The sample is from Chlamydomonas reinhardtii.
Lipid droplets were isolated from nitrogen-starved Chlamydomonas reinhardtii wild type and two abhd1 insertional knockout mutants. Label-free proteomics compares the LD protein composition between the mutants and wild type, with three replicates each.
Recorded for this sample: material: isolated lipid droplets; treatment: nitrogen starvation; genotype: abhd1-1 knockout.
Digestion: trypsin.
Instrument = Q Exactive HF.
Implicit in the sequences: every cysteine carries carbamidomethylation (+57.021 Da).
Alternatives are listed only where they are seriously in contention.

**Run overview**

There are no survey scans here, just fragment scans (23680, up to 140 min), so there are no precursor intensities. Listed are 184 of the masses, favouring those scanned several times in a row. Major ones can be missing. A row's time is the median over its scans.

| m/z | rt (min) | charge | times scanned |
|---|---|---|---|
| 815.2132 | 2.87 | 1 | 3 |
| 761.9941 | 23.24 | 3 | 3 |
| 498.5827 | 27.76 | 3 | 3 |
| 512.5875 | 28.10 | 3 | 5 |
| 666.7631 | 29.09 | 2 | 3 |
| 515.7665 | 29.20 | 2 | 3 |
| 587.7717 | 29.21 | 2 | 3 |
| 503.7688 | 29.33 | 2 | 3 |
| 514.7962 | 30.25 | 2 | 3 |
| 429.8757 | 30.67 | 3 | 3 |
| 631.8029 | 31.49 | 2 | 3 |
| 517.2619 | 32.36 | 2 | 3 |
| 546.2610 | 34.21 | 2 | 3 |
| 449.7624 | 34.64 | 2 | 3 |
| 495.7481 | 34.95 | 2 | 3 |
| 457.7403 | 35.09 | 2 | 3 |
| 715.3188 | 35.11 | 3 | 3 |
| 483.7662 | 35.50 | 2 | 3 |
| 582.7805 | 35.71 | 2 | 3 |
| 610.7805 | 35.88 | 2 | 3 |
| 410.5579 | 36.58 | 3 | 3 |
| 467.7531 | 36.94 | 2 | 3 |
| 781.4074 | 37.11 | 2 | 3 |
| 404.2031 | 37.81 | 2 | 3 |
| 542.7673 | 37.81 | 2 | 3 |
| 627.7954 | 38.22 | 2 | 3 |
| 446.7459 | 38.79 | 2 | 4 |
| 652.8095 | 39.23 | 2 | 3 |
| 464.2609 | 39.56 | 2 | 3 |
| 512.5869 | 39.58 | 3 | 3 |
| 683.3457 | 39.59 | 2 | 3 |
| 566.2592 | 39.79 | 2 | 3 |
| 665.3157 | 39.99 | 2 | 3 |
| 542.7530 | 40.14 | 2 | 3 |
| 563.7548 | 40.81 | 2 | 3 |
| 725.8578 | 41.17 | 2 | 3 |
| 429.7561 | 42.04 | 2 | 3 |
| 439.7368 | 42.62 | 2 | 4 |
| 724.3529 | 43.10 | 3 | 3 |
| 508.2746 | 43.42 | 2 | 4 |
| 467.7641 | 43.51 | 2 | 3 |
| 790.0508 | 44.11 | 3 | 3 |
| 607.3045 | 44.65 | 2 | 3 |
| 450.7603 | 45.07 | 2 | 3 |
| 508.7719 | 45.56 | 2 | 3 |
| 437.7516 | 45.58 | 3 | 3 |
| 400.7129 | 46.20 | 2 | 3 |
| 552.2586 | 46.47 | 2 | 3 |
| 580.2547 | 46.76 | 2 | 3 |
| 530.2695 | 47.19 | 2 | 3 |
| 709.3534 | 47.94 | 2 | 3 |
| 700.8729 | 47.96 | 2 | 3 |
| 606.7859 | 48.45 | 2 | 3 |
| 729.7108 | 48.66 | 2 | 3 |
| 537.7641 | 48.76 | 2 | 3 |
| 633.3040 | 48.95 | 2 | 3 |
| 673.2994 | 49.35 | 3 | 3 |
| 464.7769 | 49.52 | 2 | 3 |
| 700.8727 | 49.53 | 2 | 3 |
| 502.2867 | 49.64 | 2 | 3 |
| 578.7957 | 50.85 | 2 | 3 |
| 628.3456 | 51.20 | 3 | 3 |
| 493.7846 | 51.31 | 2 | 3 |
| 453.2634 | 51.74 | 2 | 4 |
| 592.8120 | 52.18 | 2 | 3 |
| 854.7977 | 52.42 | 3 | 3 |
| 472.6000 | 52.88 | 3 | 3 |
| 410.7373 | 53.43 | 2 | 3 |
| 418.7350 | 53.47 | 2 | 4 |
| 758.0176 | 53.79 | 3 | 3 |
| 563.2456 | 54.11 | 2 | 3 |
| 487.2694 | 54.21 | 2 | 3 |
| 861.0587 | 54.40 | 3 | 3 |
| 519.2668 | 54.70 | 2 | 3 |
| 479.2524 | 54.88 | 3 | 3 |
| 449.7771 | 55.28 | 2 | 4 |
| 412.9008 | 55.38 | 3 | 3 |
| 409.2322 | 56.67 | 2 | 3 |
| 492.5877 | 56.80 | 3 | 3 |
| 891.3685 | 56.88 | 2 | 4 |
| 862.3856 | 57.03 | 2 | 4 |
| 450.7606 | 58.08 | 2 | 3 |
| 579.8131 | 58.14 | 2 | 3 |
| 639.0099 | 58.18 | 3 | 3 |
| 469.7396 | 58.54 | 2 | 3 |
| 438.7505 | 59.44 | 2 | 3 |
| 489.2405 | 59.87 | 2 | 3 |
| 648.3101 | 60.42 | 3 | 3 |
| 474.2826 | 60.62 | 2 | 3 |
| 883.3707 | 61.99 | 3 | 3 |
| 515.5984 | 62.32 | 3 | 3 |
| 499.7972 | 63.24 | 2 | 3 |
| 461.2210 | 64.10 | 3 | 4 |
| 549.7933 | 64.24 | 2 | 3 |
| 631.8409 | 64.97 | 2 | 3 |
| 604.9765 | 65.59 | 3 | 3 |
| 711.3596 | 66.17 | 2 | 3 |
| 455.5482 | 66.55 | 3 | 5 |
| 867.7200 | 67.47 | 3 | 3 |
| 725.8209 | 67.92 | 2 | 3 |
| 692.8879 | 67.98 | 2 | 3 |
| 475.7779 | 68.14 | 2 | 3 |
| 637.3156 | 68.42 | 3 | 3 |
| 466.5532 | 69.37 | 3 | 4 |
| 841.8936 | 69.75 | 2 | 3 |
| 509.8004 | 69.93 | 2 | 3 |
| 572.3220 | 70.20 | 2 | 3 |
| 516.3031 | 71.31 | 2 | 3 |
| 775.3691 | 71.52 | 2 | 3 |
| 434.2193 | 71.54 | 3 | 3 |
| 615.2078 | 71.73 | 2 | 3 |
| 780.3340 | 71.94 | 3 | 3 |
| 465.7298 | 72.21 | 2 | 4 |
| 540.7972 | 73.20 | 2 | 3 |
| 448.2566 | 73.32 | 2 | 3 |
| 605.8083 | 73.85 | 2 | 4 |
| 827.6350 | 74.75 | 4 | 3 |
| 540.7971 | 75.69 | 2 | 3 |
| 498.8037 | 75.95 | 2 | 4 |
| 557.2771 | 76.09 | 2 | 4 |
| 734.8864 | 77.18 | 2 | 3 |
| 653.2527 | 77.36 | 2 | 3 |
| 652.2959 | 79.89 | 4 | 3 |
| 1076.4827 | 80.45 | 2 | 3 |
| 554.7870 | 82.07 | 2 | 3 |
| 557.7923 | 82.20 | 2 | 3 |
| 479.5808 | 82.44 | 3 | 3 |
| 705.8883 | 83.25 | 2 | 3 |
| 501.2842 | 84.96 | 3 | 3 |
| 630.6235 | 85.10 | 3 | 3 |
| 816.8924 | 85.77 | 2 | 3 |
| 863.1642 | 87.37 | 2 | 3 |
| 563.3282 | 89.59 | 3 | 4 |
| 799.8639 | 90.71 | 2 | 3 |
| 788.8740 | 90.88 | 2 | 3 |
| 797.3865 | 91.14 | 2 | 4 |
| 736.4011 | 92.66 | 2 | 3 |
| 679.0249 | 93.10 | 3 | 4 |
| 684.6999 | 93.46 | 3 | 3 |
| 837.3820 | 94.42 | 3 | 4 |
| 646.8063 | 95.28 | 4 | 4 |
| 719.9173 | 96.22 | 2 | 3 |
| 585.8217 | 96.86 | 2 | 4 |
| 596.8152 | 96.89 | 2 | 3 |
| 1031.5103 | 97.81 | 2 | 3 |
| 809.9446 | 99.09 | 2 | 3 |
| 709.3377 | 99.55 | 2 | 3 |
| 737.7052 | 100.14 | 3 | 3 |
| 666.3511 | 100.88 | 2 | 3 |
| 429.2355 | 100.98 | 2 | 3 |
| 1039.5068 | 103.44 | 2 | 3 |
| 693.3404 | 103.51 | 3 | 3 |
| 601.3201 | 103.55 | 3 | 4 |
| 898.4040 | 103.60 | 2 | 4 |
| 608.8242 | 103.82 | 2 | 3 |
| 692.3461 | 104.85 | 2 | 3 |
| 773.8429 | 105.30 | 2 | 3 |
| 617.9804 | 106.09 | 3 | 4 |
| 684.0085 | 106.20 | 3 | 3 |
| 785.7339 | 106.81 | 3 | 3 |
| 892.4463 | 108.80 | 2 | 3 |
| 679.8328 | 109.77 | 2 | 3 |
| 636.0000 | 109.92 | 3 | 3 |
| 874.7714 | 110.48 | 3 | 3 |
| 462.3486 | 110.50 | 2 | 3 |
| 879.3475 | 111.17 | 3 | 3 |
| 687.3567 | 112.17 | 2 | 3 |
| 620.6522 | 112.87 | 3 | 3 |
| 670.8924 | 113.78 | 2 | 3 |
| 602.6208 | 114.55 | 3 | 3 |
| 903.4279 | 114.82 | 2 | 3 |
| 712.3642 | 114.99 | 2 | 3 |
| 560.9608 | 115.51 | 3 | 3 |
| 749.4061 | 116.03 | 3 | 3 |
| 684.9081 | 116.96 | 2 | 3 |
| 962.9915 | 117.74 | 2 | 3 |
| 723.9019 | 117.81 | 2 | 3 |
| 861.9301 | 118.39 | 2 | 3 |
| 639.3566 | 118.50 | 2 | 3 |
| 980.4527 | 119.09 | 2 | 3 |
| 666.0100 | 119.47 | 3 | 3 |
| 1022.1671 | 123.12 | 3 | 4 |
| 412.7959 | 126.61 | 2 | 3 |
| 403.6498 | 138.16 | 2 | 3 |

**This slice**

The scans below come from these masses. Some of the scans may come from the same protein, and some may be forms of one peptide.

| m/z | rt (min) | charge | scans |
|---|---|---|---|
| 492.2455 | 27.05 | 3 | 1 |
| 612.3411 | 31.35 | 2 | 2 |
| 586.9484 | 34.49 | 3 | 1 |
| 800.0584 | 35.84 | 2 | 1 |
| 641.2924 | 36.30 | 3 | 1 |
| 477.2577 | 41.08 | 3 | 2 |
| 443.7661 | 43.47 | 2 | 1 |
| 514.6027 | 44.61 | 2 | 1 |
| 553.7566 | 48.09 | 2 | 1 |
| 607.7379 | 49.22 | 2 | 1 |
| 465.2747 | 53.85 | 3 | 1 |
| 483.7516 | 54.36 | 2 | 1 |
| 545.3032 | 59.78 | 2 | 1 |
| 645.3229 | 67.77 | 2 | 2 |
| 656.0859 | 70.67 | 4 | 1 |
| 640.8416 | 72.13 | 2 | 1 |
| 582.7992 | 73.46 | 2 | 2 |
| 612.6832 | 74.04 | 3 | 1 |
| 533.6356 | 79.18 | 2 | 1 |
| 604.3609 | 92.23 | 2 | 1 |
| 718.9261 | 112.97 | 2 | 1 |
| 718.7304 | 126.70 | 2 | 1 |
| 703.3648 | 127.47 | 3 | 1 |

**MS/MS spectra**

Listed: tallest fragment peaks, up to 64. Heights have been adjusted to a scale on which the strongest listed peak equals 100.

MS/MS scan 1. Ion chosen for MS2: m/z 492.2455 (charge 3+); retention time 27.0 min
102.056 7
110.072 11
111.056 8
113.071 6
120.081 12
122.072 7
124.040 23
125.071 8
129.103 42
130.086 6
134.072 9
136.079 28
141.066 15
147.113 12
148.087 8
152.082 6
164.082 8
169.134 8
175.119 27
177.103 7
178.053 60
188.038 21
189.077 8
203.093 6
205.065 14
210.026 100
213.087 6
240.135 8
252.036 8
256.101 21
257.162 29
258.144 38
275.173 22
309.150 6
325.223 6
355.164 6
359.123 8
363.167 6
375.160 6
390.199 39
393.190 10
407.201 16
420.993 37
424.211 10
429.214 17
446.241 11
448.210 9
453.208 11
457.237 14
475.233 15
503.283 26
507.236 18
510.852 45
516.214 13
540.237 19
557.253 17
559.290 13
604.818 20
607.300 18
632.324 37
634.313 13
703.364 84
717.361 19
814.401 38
Proposed sequence: GM(ox)DPVKQAEIDQK - 99%
Protein: phosphopyruvate hydratase (CHLRE_12g513200v5, A8JH98)
Peak assignments:
  703.36 y6
  129.10 y1-H2O
  390.20 y3
  258.14 y2-NH3
  814.40 y7-NH3
  632.32 y5
  257.16 y2-H2O
  503.28 y4
  275.17 y2
  141.07 b2-CH4SO
  205.07 b2
  516.21 b5
  147.11 y1
  102.06 immonium E
  325.22 internal PVK
  130.09 y1-NH3

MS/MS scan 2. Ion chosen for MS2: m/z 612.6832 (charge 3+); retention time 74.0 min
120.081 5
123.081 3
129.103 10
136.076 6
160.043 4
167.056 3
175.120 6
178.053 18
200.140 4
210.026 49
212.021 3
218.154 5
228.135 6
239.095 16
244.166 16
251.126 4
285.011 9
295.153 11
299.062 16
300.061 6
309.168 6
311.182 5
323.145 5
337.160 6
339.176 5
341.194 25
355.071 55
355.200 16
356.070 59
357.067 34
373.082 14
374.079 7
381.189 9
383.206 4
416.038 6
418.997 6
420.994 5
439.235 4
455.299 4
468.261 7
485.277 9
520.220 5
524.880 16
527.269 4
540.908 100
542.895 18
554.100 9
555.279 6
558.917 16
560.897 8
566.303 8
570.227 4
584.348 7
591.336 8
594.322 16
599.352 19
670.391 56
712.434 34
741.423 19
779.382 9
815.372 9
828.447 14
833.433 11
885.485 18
Proposed sequence: SGINIKVPAAGSAANIQPK - 90%
Protein: Flagellar associated protein (CHLRE_02g077800v5, A0A2K3E0C1)
Peak assignments:
  670.39 y6
  712.43 b7
  741.42 y7
  599.35 y5
  885.49 y9
  355.20 y3-NH3
  244.17 y2
  828.45 y8
  129.10 y1-H2O
  485.28 b5
  455.30 internal NIKV

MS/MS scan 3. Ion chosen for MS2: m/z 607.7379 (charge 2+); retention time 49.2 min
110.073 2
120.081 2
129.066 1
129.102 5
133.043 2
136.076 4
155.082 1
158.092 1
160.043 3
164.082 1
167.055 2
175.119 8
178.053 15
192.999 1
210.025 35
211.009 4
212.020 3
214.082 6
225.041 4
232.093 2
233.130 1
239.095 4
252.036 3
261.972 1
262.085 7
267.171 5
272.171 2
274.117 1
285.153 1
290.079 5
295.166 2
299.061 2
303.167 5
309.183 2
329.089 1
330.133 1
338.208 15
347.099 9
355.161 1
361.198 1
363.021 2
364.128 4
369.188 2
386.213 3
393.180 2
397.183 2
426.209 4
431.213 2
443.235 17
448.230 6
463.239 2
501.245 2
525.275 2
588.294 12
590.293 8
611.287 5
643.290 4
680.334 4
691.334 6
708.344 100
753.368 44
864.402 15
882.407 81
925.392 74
Proposed sequence: CEGCPYSWR - 99%
Protein: Flagellar associated protein (CHLRE_02g077800v5, A0A2K3E0C1)
Peak assignments:
  708.34 y5
  925.39 y7
  347.10 b3
  175.12 y1
  262.09 a2
  448.23 y3
  290.08 b2
  611.29 y4
  136.08 immonium Y
  133.04 a1
  361.20 y2
  158.09 y1-NH3
  329.09 b3-H2O
Another precursor seems to contribute: SSGVEFYGPNR (2+), giving b3 232.09, y3 386.21, y4 443.24, y6 753.37, y7 882.41

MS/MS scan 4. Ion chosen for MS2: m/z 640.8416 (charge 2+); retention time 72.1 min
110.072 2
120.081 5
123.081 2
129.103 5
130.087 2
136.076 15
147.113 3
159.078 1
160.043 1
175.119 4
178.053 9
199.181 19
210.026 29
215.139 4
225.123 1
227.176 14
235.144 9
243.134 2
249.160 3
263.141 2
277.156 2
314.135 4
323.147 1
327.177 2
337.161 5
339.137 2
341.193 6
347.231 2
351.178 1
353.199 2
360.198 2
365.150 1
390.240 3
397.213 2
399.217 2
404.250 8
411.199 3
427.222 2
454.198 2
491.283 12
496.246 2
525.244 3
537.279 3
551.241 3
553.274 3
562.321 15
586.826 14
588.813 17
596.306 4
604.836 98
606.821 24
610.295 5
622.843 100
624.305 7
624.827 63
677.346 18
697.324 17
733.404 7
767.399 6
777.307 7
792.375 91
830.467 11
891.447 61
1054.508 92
Proposed sequence: LLYVDDASGSIK - 99%
Protein: protein disulfide-isomerase (CHLRE_07g328150v5, A8IHI1)
Peak assignments:
  1054.51 y10
  792.38 y8
  891.45 y9
  199.18 a2
  677.35 y7
  136.08 immonium Y
  562.32 y6
  227.18 b2
  491.28 y5
  235.14 internal YV-CO
  404.25 y4
  129.10 y1-H2O
  249.16 internal LY-CO
  147.11 y1
  390.24 b3
  347.23 y3
  130.09 y1-NH3
  277.16 internal LY
  263.14 internal YV
  159.08 internal AS

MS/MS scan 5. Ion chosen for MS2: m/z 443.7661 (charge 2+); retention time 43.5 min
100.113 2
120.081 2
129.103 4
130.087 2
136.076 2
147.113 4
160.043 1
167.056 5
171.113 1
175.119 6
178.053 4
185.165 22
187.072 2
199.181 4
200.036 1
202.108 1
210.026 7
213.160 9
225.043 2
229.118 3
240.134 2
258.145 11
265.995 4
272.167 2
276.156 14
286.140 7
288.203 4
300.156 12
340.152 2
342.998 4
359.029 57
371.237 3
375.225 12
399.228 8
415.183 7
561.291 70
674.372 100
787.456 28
Proposed sequence: VLIGEVEK - 99%
Protein: alcohol dehydrogenase (adhE, Q1RS84)
Peak assignments:
  674.37 y6
  561.29 y5
  787.46 y7
  185.17 a2
  276.16 y2
  300.16 internal IGE
  375.23 y3
  258.15 y2-H2O
  213.16 b2
  286.14 internal GEV
  415.18 internal GEVE
  129.10 y1-H2O
  147.11 y1
  229.12 internal EV
  187.07 internal GE
  130.09 y1-NH3
  171.11 internal IG

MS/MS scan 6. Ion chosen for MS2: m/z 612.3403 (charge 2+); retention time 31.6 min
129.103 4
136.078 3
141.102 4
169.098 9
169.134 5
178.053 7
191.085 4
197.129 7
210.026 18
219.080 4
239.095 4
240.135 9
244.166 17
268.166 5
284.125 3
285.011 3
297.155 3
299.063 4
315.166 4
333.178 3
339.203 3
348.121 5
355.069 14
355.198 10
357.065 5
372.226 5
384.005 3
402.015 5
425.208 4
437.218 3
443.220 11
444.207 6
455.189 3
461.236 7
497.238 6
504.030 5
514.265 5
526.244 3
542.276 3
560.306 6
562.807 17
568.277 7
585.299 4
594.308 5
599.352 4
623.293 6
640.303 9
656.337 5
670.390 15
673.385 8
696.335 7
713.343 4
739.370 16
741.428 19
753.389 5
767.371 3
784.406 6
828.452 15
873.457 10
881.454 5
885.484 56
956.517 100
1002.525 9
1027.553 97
Relative to scan 2, the neutral mass is about 612.36 Da lighter. Recurring here: scan 2's y2, y5, y6, y7, y8 and y9.
Proposed sequence: VPAAGSAANIQPK - 99%
Protein: Flagellar associated protein (CHLRE_02g077800v5, A0A2K3E0C1)
Peak assignments:
  956.52 y10
  1027.55 y11
  885.48 y9
  741.43 y7
  244.17 y2
  562.81 y12 2+
  739.37 b9
  670.39 y6
  828.45 y8
  355.20 y3-NH3
  240.14 internal PAA
  169.10 internal PA
  197.13 b2
  268.17 b3
  169.13 a2
  372.23 y3
  599.35 y5
  141.10 internal PA-CO
  129.10 y1-H2O
  297.16 internal PAAG
  339.20 b4

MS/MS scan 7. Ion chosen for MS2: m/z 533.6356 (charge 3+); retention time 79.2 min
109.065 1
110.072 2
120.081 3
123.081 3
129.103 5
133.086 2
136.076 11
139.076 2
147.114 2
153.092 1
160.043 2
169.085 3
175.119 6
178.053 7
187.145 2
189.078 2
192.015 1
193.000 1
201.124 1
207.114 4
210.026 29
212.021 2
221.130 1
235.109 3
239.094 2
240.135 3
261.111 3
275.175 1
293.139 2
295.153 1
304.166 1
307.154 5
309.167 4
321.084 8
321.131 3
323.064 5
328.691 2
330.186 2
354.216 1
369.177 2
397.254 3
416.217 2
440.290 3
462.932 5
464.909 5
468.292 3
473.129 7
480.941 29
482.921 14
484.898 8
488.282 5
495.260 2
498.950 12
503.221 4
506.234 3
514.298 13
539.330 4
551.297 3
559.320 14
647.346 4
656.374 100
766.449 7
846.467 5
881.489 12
Proposed sequence: VKVLENM(ox)LPAALER - 90%
Protein: CRAL-TRIO domain-containing protein (CHLRE_12g527050v5, A0A2K3D4I8)
Peak assignments:
  656.37 y6
  559.32 y5
  766.45 b7-CH4SO
  175.12 y1
  488.28 y4
  240.14 internal PAA
  328.69 y6 2+
  304.17 y2

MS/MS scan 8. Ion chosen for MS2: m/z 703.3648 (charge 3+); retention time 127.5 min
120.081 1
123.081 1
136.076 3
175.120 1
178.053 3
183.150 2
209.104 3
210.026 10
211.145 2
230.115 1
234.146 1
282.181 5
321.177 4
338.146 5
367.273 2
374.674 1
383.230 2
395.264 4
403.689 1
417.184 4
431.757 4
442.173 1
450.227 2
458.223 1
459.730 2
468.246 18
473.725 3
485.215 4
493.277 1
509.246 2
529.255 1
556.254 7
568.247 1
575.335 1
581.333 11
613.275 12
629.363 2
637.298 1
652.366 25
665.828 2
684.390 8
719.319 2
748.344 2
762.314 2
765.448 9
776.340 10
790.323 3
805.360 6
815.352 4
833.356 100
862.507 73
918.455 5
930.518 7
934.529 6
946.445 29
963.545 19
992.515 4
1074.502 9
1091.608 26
Proposed sequence: AHEFAGYGLAGATPLAIFSSK - 99%
Protein: Succinate dehydrogenase [ubiquinone] cytochrome b small subunit (A0A1Q2XCW7)
Peak assignments:
  833.36 b8
  862.51 y8
  946.45 b9
  1091.61 y11
  652.37 y6
  963.55 y9
  468.25 y4
  613.28 b6
  581.33 y5
  776.34 b7
  765.45 y7
  1074.50 b11
  556.25 b5
  805.36 a8
  338.15 b3
  918.46 a9
  282.18 internal PLA
  815.35 b8-H2O
  431.76 y8 2+
  417.18 b8 2+
  485.22 b4
  321.18 y3
  395.26 internal PLAI
  136.08 immonium Y
  209.10 b2
  473.73 b9 2+
  183.15 internal PL-CO
  748.34 a7
  383.23 y7 2+
  211.15 internal PL
  509.25 b10 2+
  629.36 y13-H2O 2+
  234.15 y2
  120.08 immonium F
  230.12 internal GAT

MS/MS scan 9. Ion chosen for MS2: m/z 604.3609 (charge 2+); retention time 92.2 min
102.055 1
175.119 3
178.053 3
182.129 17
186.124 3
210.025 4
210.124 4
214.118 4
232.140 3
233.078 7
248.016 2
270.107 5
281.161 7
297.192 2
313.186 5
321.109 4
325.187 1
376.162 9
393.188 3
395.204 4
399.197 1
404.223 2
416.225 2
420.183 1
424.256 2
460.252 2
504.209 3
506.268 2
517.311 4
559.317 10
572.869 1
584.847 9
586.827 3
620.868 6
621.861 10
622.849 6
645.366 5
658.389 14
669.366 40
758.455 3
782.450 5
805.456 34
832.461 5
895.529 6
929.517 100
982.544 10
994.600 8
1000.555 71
Proposed sequence: NVVLLPGVPGSR - 99%
Protein: AB hydrolase-1 domain-containing protein (CHLRE_03g203950v5, A0A2K3DZ63)
Peak assignments:
  669.37 y7
  994.60 y10
  895.53 y9
  782.45 y8
  313.19 b3
  214.12 b2
  175.12 y1
  186.12 a2
  416.23 y4
  399.20 y4-NH3

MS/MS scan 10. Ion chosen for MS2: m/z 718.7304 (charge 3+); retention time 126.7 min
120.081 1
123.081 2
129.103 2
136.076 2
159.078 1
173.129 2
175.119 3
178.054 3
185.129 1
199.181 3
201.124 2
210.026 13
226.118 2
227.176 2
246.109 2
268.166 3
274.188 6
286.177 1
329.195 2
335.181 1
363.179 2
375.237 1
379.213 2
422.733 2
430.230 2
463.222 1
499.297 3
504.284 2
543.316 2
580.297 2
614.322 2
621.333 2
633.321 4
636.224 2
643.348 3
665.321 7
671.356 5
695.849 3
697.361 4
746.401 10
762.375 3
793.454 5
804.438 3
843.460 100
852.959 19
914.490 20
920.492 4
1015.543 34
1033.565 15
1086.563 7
Proposed sequence: LATVAGQLGVSAATAPLEELSR - 99%
Protein: Uncharacterized protein (CHLRE_01g000900v5, A0A2K3E4Q3)
Peak assignments:
  843.46 y7
  1015.54 y9
  914.49 y8
  746.40 y6
  1086.56 y10
  793.45 b9-H2O
  633.32 y5
  268.17 b3-H2O
  175.12 y1
  614.32 y12-NH3 2+
  173.13 internal TV-CO
  201.12 internal TV
  504.28 y4
  159.08 internal SA
  185.13 b2
  286.18 b3
  375.24 y3

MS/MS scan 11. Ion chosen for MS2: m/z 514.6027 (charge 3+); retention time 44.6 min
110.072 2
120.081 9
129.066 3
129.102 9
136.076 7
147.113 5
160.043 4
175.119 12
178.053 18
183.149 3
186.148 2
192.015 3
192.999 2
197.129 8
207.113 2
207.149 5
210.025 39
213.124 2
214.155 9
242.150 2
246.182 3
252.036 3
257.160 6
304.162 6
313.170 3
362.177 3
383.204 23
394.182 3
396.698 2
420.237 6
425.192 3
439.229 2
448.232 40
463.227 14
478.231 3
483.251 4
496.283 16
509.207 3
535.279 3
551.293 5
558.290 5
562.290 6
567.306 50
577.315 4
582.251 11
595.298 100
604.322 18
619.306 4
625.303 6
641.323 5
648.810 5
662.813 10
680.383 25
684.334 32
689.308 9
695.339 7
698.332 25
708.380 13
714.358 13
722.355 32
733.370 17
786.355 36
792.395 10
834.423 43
Proposed sequence: RGAYFLTEDDKVK - 99%
Protein: alcohol dehydrogenase (adhE, Q1RS84)
Peak assignments:
  595.30 b5
  567.31 a5
  834.42 y7
  448.23 b4
  684.33 y12-H2O 2+
  680.38 a6
  604.32 y5
  733.37 y6
  708.38 b6
  792.40 b7-NH3
  129.10 y1-H2O
  120.08 immonium F
  136.08 immonium Y
  420.24 a4
  648.81 b11 2+
  147.11 y1
  246.18 y2

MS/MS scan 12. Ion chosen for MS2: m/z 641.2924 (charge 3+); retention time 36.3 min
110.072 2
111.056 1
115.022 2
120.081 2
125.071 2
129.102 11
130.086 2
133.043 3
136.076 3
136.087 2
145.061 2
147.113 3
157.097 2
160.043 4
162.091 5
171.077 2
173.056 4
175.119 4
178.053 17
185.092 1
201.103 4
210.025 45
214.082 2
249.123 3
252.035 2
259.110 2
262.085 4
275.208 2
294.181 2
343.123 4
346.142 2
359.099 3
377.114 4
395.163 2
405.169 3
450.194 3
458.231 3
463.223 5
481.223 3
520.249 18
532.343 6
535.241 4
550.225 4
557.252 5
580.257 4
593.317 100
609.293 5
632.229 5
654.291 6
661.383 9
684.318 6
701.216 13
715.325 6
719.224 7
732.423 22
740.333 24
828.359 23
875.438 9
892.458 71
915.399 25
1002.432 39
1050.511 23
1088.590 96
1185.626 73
Proposed sequence: DGSTCESPPVCAEGSLKK - 99%
Protein: Uncharacterized protein mtA4 (mtA4, Q6PLP7)
Peak assignments:
  593.32 y11 2+
  1185.63 y11
  892.46 y8
  732.42 y7
  129.10 y1-H2O
  875.44 y8-NH3
  661.38 y6
  719.22 b7-H2O
  654.29 internal PPVCAE
  532.34 y5
  377.11 internal CES
  262.09 internal TC
  173.06 b2
  343.12 b4-H2O
  147.11 y1
  133.04 immonium C(cam)
  359.10 internal CES-H2O
  294.18 internal PPV
  145.06 a2
  130.09 y1-NH3
  157.10 internal SP-CO
  275.21 y2
  185.09 internal SP

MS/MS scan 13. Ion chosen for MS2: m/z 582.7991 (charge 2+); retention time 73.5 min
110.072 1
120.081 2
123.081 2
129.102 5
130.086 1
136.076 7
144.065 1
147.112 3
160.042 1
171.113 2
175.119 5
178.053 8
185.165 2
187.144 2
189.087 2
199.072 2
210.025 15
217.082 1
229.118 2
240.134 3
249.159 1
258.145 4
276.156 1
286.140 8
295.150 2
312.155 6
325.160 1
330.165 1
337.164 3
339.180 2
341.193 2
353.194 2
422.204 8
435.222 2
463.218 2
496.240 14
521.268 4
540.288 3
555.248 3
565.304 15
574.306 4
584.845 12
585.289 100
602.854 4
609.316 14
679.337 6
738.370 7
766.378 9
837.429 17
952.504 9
Proposed sequence: LGDLSASVGW(diox)K - 40%
Protein: 60S ribosomal protein L13a (CHLRE_12g532550v5, A0A2K3D4X3), if the peptide is right
Peak assignments:
  766.38 y7
  422.20 y3
  286.14 b3
  679.34 y6
  129.10 y1-H2O
  521.27 y4
  258.15 a3
  147.11 y1
  171.11 b2
  130.09 y1-NH3

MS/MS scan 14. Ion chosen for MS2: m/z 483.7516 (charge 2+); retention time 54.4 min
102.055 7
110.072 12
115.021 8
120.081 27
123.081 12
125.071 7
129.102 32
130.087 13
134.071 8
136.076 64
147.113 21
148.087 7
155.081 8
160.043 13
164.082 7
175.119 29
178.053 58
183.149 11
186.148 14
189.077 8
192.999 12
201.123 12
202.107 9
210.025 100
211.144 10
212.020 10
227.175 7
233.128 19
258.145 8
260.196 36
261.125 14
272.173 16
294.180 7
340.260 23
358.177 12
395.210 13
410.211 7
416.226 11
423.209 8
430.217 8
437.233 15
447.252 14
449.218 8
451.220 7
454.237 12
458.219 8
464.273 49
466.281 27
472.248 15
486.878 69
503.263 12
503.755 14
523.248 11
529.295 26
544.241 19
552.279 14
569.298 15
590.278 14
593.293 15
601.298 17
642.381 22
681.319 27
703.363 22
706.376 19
Proposed sequence: YPLM(ox)ADLK - 98%
Protein: alcohol dehydrogenase (adhE, Q1RS84)
Peak assignments:
  136.08 immonium Y
  260.20 y2
  129.10 y1-H2O
  529.30 y5-CH4SO
  642.38 y6-CH4SO
  147.11 y1
  233.13 a2
  706.38 y6
  593.29 y5
  261.13 b2
  130.09 y1-NH3

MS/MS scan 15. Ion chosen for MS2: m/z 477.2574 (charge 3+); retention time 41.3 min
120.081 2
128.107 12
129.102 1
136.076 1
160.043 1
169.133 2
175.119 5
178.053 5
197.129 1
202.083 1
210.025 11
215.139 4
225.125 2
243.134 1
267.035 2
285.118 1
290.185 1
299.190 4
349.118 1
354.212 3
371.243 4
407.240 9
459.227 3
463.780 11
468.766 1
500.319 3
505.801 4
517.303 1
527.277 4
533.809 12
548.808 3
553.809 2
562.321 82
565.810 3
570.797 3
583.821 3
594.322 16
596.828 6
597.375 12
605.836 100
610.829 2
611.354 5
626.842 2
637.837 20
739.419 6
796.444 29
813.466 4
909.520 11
Proposed sequence: (ac)-LSCSALSRAGLPR - 90%
Protein: Uncharacterized protein (CHLRE_01g020750v5, A8HPV0)
Peak assignments:
  637.84 y12 2+
  594.32 y11 2+
  128.11 a1
  739.42 y7-NH3
  175.12 y1
  215.14 a2
  570.80 b11-H2O 2+
  459.23 b8 2+
  225.13 b2-H2O
  243.13 b2

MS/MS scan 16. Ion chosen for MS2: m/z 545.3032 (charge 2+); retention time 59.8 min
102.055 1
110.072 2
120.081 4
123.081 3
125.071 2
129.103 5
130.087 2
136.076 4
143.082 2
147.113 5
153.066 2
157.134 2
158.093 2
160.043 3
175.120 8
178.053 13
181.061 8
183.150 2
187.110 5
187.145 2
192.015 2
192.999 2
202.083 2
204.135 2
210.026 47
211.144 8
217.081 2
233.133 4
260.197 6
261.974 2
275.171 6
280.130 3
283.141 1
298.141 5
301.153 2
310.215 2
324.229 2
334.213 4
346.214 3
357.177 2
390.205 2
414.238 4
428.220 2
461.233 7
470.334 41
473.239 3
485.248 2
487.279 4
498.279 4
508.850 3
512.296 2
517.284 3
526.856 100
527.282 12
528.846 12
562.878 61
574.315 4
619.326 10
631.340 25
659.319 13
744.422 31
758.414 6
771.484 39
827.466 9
Proposed sequence: VVM(ox)LGLDAAGK - 99%
Protein: Arf (CHLRE_12g487850v5, A8ILA3)
Peak assignments:
  744.42 y8
  631.34 y7
  827.47 y9-CH4SO
  461.23 y5
  275.17 y3
  129.10 y1-H2O
  187.11 y2-NH3
  147.11 y1
  574.32 y6
  498.28 b5-H2O
  346.21 y4
  130.09 y1-NH3
  204.14 y2

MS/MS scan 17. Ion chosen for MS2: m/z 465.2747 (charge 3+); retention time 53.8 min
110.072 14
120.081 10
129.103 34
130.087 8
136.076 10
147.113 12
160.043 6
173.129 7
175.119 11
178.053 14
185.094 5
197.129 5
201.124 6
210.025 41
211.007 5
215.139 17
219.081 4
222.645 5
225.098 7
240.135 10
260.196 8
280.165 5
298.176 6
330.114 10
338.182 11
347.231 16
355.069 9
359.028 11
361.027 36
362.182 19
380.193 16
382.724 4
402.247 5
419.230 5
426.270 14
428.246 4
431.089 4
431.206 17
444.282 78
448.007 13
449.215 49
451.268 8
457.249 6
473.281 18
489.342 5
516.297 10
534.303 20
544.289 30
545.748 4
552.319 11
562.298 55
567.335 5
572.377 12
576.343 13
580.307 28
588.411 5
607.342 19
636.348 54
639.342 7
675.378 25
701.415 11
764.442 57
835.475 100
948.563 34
Proposed sequence: ELHSLLEKPSLK - 99%
Protein: Uncharacterized protein (CHLRE_17g708250v5, A8IR89)
Peak assignments:
  444.28 y4
  562.30 b5-H2O
  449.22 b4-H2O
  129.10 y1-H2O
  580.31 b5
  675.38 b6-H2O
  362.18 b3-H2O
  215.14 a2
  347.23 y3
  380.19 b3
  426.27 y4-H2O
  110.07 immonium H
  576.34 y10 2+
  572.38 y5
  147.11 y1
  338.18 internal LHS
  701.42 y6
  260.20 y2
  130.09 y1-NH3
  451.27 internal LHSL
  298.18 internal PSL
  567.34 y10-H2O 2+
  280.17 internal PSL-H2O
  222.65 y4 2+

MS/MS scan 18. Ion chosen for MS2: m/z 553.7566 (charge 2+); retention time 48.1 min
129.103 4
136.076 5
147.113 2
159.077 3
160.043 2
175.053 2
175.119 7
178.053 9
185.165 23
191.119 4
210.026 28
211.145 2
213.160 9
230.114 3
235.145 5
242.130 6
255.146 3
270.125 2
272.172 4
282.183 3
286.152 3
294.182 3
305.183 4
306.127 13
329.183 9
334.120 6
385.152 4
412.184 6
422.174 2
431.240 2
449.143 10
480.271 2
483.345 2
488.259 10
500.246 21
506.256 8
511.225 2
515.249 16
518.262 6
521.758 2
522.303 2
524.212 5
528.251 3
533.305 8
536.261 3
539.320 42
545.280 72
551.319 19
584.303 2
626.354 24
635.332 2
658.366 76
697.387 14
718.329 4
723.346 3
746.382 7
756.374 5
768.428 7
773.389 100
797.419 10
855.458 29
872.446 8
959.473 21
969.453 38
Proposed sequence: M(ox)WDLGGQQR - 99%
Protein: Uncharacterized protein (CHLRE_17g708250v5, A8IR89)
Peak assignments:
  773.39 y7
  658.37 y6
  545.28 y5
  959.47 y8
  306.13 a2
  488.26 y4
  175.12 y1
  334.12 b2
  756.37 y7-NH3
  385.15 b3-CH4SO
  286.15 y2-NH3
  528.25 y5-NH3
  521.76 prec-CH4SO 2+
  270.13 b2-CH4SO
  431.24 y3

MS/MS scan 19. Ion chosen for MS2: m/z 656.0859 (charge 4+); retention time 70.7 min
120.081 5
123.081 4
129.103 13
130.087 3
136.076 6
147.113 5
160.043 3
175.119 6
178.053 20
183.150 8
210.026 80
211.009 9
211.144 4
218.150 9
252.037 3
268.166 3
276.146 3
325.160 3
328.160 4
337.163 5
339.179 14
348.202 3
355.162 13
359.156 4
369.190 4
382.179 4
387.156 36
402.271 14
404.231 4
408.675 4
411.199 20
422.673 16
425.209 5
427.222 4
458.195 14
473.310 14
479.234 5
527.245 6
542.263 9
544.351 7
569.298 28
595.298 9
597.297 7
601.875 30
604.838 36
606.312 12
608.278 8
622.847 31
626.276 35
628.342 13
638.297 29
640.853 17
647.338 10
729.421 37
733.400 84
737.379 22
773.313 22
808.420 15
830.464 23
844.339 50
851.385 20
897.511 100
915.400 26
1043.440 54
Proposed sequence: GVHAM(ox)GGM(ox)AAQIPIKDDPAANAAALAK - 99%
Protein: Malate synthase (MS1, Q6X898)
Peak assignments:
  897.51 y10
  733.40 y15 2+
  1043.44 b11
  844.34 b9
  729.42 y8
  387.16 b8 2+
  626.28 b7
  569.30 internal PIKDD
  773.31 b8
  851.39 b10-CH4SO
  422.67 b9 2+
  402.27 y4
  473.31 y5
  458.20 b10 2+
  355.16 internal DPAA
  129.10 a2
  628.34 y13 2+
  218.15 y2
  183.15 internal IP-CO
  544.35 y6
  147.11 y1
  211.14 internal IP
  328.16 internal AANA
  359.16 internal KDD
  130.09 y1-NH3
  276.15 b3-H2O

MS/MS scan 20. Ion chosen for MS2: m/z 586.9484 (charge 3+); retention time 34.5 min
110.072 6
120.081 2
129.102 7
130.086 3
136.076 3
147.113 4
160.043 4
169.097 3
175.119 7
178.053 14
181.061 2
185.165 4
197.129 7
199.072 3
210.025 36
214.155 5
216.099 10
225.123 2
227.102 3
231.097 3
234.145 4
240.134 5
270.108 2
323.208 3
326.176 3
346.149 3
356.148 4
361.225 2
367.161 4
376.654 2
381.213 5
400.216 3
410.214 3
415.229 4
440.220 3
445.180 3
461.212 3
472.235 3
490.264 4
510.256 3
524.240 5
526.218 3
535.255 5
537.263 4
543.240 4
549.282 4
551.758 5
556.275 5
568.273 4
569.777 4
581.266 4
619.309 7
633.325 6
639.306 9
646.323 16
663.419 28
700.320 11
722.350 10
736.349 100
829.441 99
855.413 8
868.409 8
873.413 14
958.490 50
Proposed sequence: QLTENATQHPEEFSK - 99%
Protein: Uncharacterized protein (CHLRE_04g224800v5, A8IT49)
Peak assignments:
  736.35 y6
  873.41 y7
  700.32 y12-NH3 2+
  639.31 y5
  855.41 y7-H2O
  868.41 b8-H2O
  129.10 y1-H2O
  110.07 immonium H
  551.76 y9 2+
  214.16 a2
  381.21 y3
  568.27 b5-H2O
  581.27 prec-NH3 3+
  147.11 y1
  234.15 y2
  543.24 y9-NH3 2+
  356.15 internal PEE
  510.26 y4
  130.09 y1-NH3
  472.24 b4
  326.18 b3-NH3
  120.08 immonium F
  225.12 b2-NH3

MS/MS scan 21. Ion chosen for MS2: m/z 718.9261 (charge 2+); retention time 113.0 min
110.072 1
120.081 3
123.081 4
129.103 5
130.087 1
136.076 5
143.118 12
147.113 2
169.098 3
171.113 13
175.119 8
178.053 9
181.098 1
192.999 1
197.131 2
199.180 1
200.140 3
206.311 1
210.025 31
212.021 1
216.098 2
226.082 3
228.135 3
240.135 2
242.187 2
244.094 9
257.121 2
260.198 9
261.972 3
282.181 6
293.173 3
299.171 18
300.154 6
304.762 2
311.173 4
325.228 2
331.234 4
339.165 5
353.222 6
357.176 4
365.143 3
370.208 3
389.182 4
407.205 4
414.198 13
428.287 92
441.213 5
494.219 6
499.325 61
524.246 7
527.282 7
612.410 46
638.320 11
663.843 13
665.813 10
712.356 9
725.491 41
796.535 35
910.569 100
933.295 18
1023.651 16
Proposed sequence: AVENINAIIAPALK - 99%
Protein: phosphopyruvate hydratase (CHLRE_12g513200v5, A8JH98)
Peak assignments:
  910.57 y9
  428.29 y4
  499.33 y5
  612.41 y6
  725.49 y7
  796.54 y8
  299.17 internal INA
  1023.65 y10
  171.11 b2
  414.20 b4
  143.12 a2
  712.36 b7
  244.09 internal EN
  260.20 y2
  527.28 b5
  300.15 b3
  282.18 internal IAP
  129.10 y1-H2O
  339.17 internal ENI-H2O
  357.18 internal ENI
  331.23 y3
  226.08 internal EN-H2O
  169.10 internal AP
  200.14 internal NI-CO
  228.14 internal NI
  240.14 internal APA
  242.19 y2-H2O
  216.10 internal EN-CO
  147.11 y1
  130.09 y1-NH3

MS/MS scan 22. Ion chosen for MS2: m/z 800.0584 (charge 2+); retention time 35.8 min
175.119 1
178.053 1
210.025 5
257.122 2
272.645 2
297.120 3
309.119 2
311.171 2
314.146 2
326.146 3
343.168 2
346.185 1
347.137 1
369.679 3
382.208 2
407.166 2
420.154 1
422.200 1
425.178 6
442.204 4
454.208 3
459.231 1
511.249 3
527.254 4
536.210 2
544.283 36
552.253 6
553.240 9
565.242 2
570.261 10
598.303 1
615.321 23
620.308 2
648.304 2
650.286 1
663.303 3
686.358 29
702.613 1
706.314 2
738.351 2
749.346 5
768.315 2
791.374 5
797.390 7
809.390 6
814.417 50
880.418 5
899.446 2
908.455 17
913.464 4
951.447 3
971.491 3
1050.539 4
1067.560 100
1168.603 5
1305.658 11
Proposed sequence: none found

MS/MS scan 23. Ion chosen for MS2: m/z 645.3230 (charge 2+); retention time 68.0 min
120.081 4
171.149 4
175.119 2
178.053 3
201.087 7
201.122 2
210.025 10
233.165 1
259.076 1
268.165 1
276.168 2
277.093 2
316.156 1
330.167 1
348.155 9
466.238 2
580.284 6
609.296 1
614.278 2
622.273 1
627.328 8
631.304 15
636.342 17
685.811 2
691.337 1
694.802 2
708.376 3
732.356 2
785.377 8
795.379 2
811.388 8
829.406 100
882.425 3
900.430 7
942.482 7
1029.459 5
Proposed sequence: AEFLPTPEETR - 99%
Protein: Uncharacterized protein (CHLRE_01g000900v5, A0A2K3E4Q3)
Peak assignments:
  829.41 y7
  631.30 y5
  348.16 b3
  811.39 y7-H2O
  201.09 b2
  942.48 y8
  120.08 immonium F
  175.12 y1
  614.28 y5-NH3
  732.36 y6
  276.17 y2
  316.16 y5 2+

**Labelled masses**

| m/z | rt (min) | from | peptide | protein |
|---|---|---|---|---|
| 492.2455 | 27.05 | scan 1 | GM(ox)DPVKQAEIDQK | phosphopyruvate hydratase (A8JH98) |
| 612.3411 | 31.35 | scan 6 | VPAAGSAANIQPK | Flagellar associated protein (A0A2K3E0C1) |
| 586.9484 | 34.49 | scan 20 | QLTENATQHPEEFSK | Uncharacterized protein (A8IT49) |
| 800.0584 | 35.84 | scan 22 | not assigned | - |
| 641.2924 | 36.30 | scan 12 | DGSTCESPPVCAEGSLKK | mtA4 |
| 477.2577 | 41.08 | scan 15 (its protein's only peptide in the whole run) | (ac)-LSCSALSRAGLPR | Uncharacterized protein (A8HPV0) (rests on one peptide) |
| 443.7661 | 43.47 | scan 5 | VLIGEVEK | adhE |
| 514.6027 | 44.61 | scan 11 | RGAYFLTEDDKVK | adhE |
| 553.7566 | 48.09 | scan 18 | M(ox)WDLGGQQR | Uncharacterized protein (A8IR89) |
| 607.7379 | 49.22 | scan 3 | CEGCPYSWR | Flagellar associated protein (A0A2K3E0C1) |
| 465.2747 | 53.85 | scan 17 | ELHSLLEKPSLK | Uncharacterized protein (A8IR89) |
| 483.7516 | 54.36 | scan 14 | YPLM(ox)ADLK | adhE |
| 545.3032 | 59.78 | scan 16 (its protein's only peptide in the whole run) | VVM(ox)LGLDAAGK | Arf (A8ILA3) (rests on one peptide) |
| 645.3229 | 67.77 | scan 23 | AEFLPTPEETR | Uncharacterized protein (A0A2K3E4Q3) |
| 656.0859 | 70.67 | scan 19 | GVHAM(ox)GGM(ox)AAQIPIKDDPAANAAALAK | MS1 |
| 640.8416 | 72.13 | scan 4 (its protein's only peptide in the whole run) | LLYVDDASGSIK | protein disulfide-isomerase (A8IHI1) (rests on one peptide) |
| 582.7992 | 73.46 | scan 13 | LGDLSASVGW(diox)K (only a guess) | 60S ribosomal protein L13a (A0A2K3D4X3), if the peptide is right |
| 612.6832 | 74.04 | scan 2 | SGINIKVPAAGSAANIQPK | Flagellar associated protein (A0A2K3E0C1) |
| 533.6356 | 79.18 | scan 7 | VKVLENM(ox)LPAALER | CRAL-TRIO domain-containing protein (A0A2K3D4I8) |
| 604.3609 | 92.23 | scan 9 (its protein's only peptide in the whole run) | NVVLLPGVPGSR | AB hydrolase-1 domain-containing protein (A0A2K3DZ63) (rests on one peptide) |
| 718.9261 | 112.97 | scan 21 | AVENINAIIAPALK | phosphopyruvate hydratase (A8JH98) |
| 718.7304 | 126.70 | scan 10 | LATVAGQLGVSAATAPLEELSR | Uncharacterized protein (A0A2K3E4Q3) |
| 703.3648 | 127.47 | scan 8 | AHEFAGYGLAGATPLAIFSSK | Succinate dehydrogenase [ubiquinone] cytochrome b small subunit (A0A1Q2XCW7) |

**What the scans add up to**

- Scans 1 and 21: 2 peptides of phosphopyruvate hydratase (CHLRE_12g513200v5, A8JH98). These scans cover residues 109-135 of its 477 residues.
- Scans 2, 3 and 6: 3 peptides of Flagellar associated protein (CHLRE_02g077800v5, A0A2K3E0C1). These scans cover residues 654-662 and 741-759 of its 813 residues.
- Scans 5, 11 and 14: 3 peptides of alcohol dehydrogenase (adhE, Q1RS84). These scans cover residues 346-358, 395-402 and 923-930 of its 954 residues.
- Scans 10 and 23: 2 peptides of Uncharacterized protein (CHLRE_01g000900v5, A0A2K3E4Q3). These scans cover residues 289-299 and 385-406 of its 488 residues.
- Scans 17 and 18: 2 peptides of Uncharacterized protein (CHLRE_17g708250v5, A8IR89). These scans cover residues 75-83 and 116-127 of its 189 residues.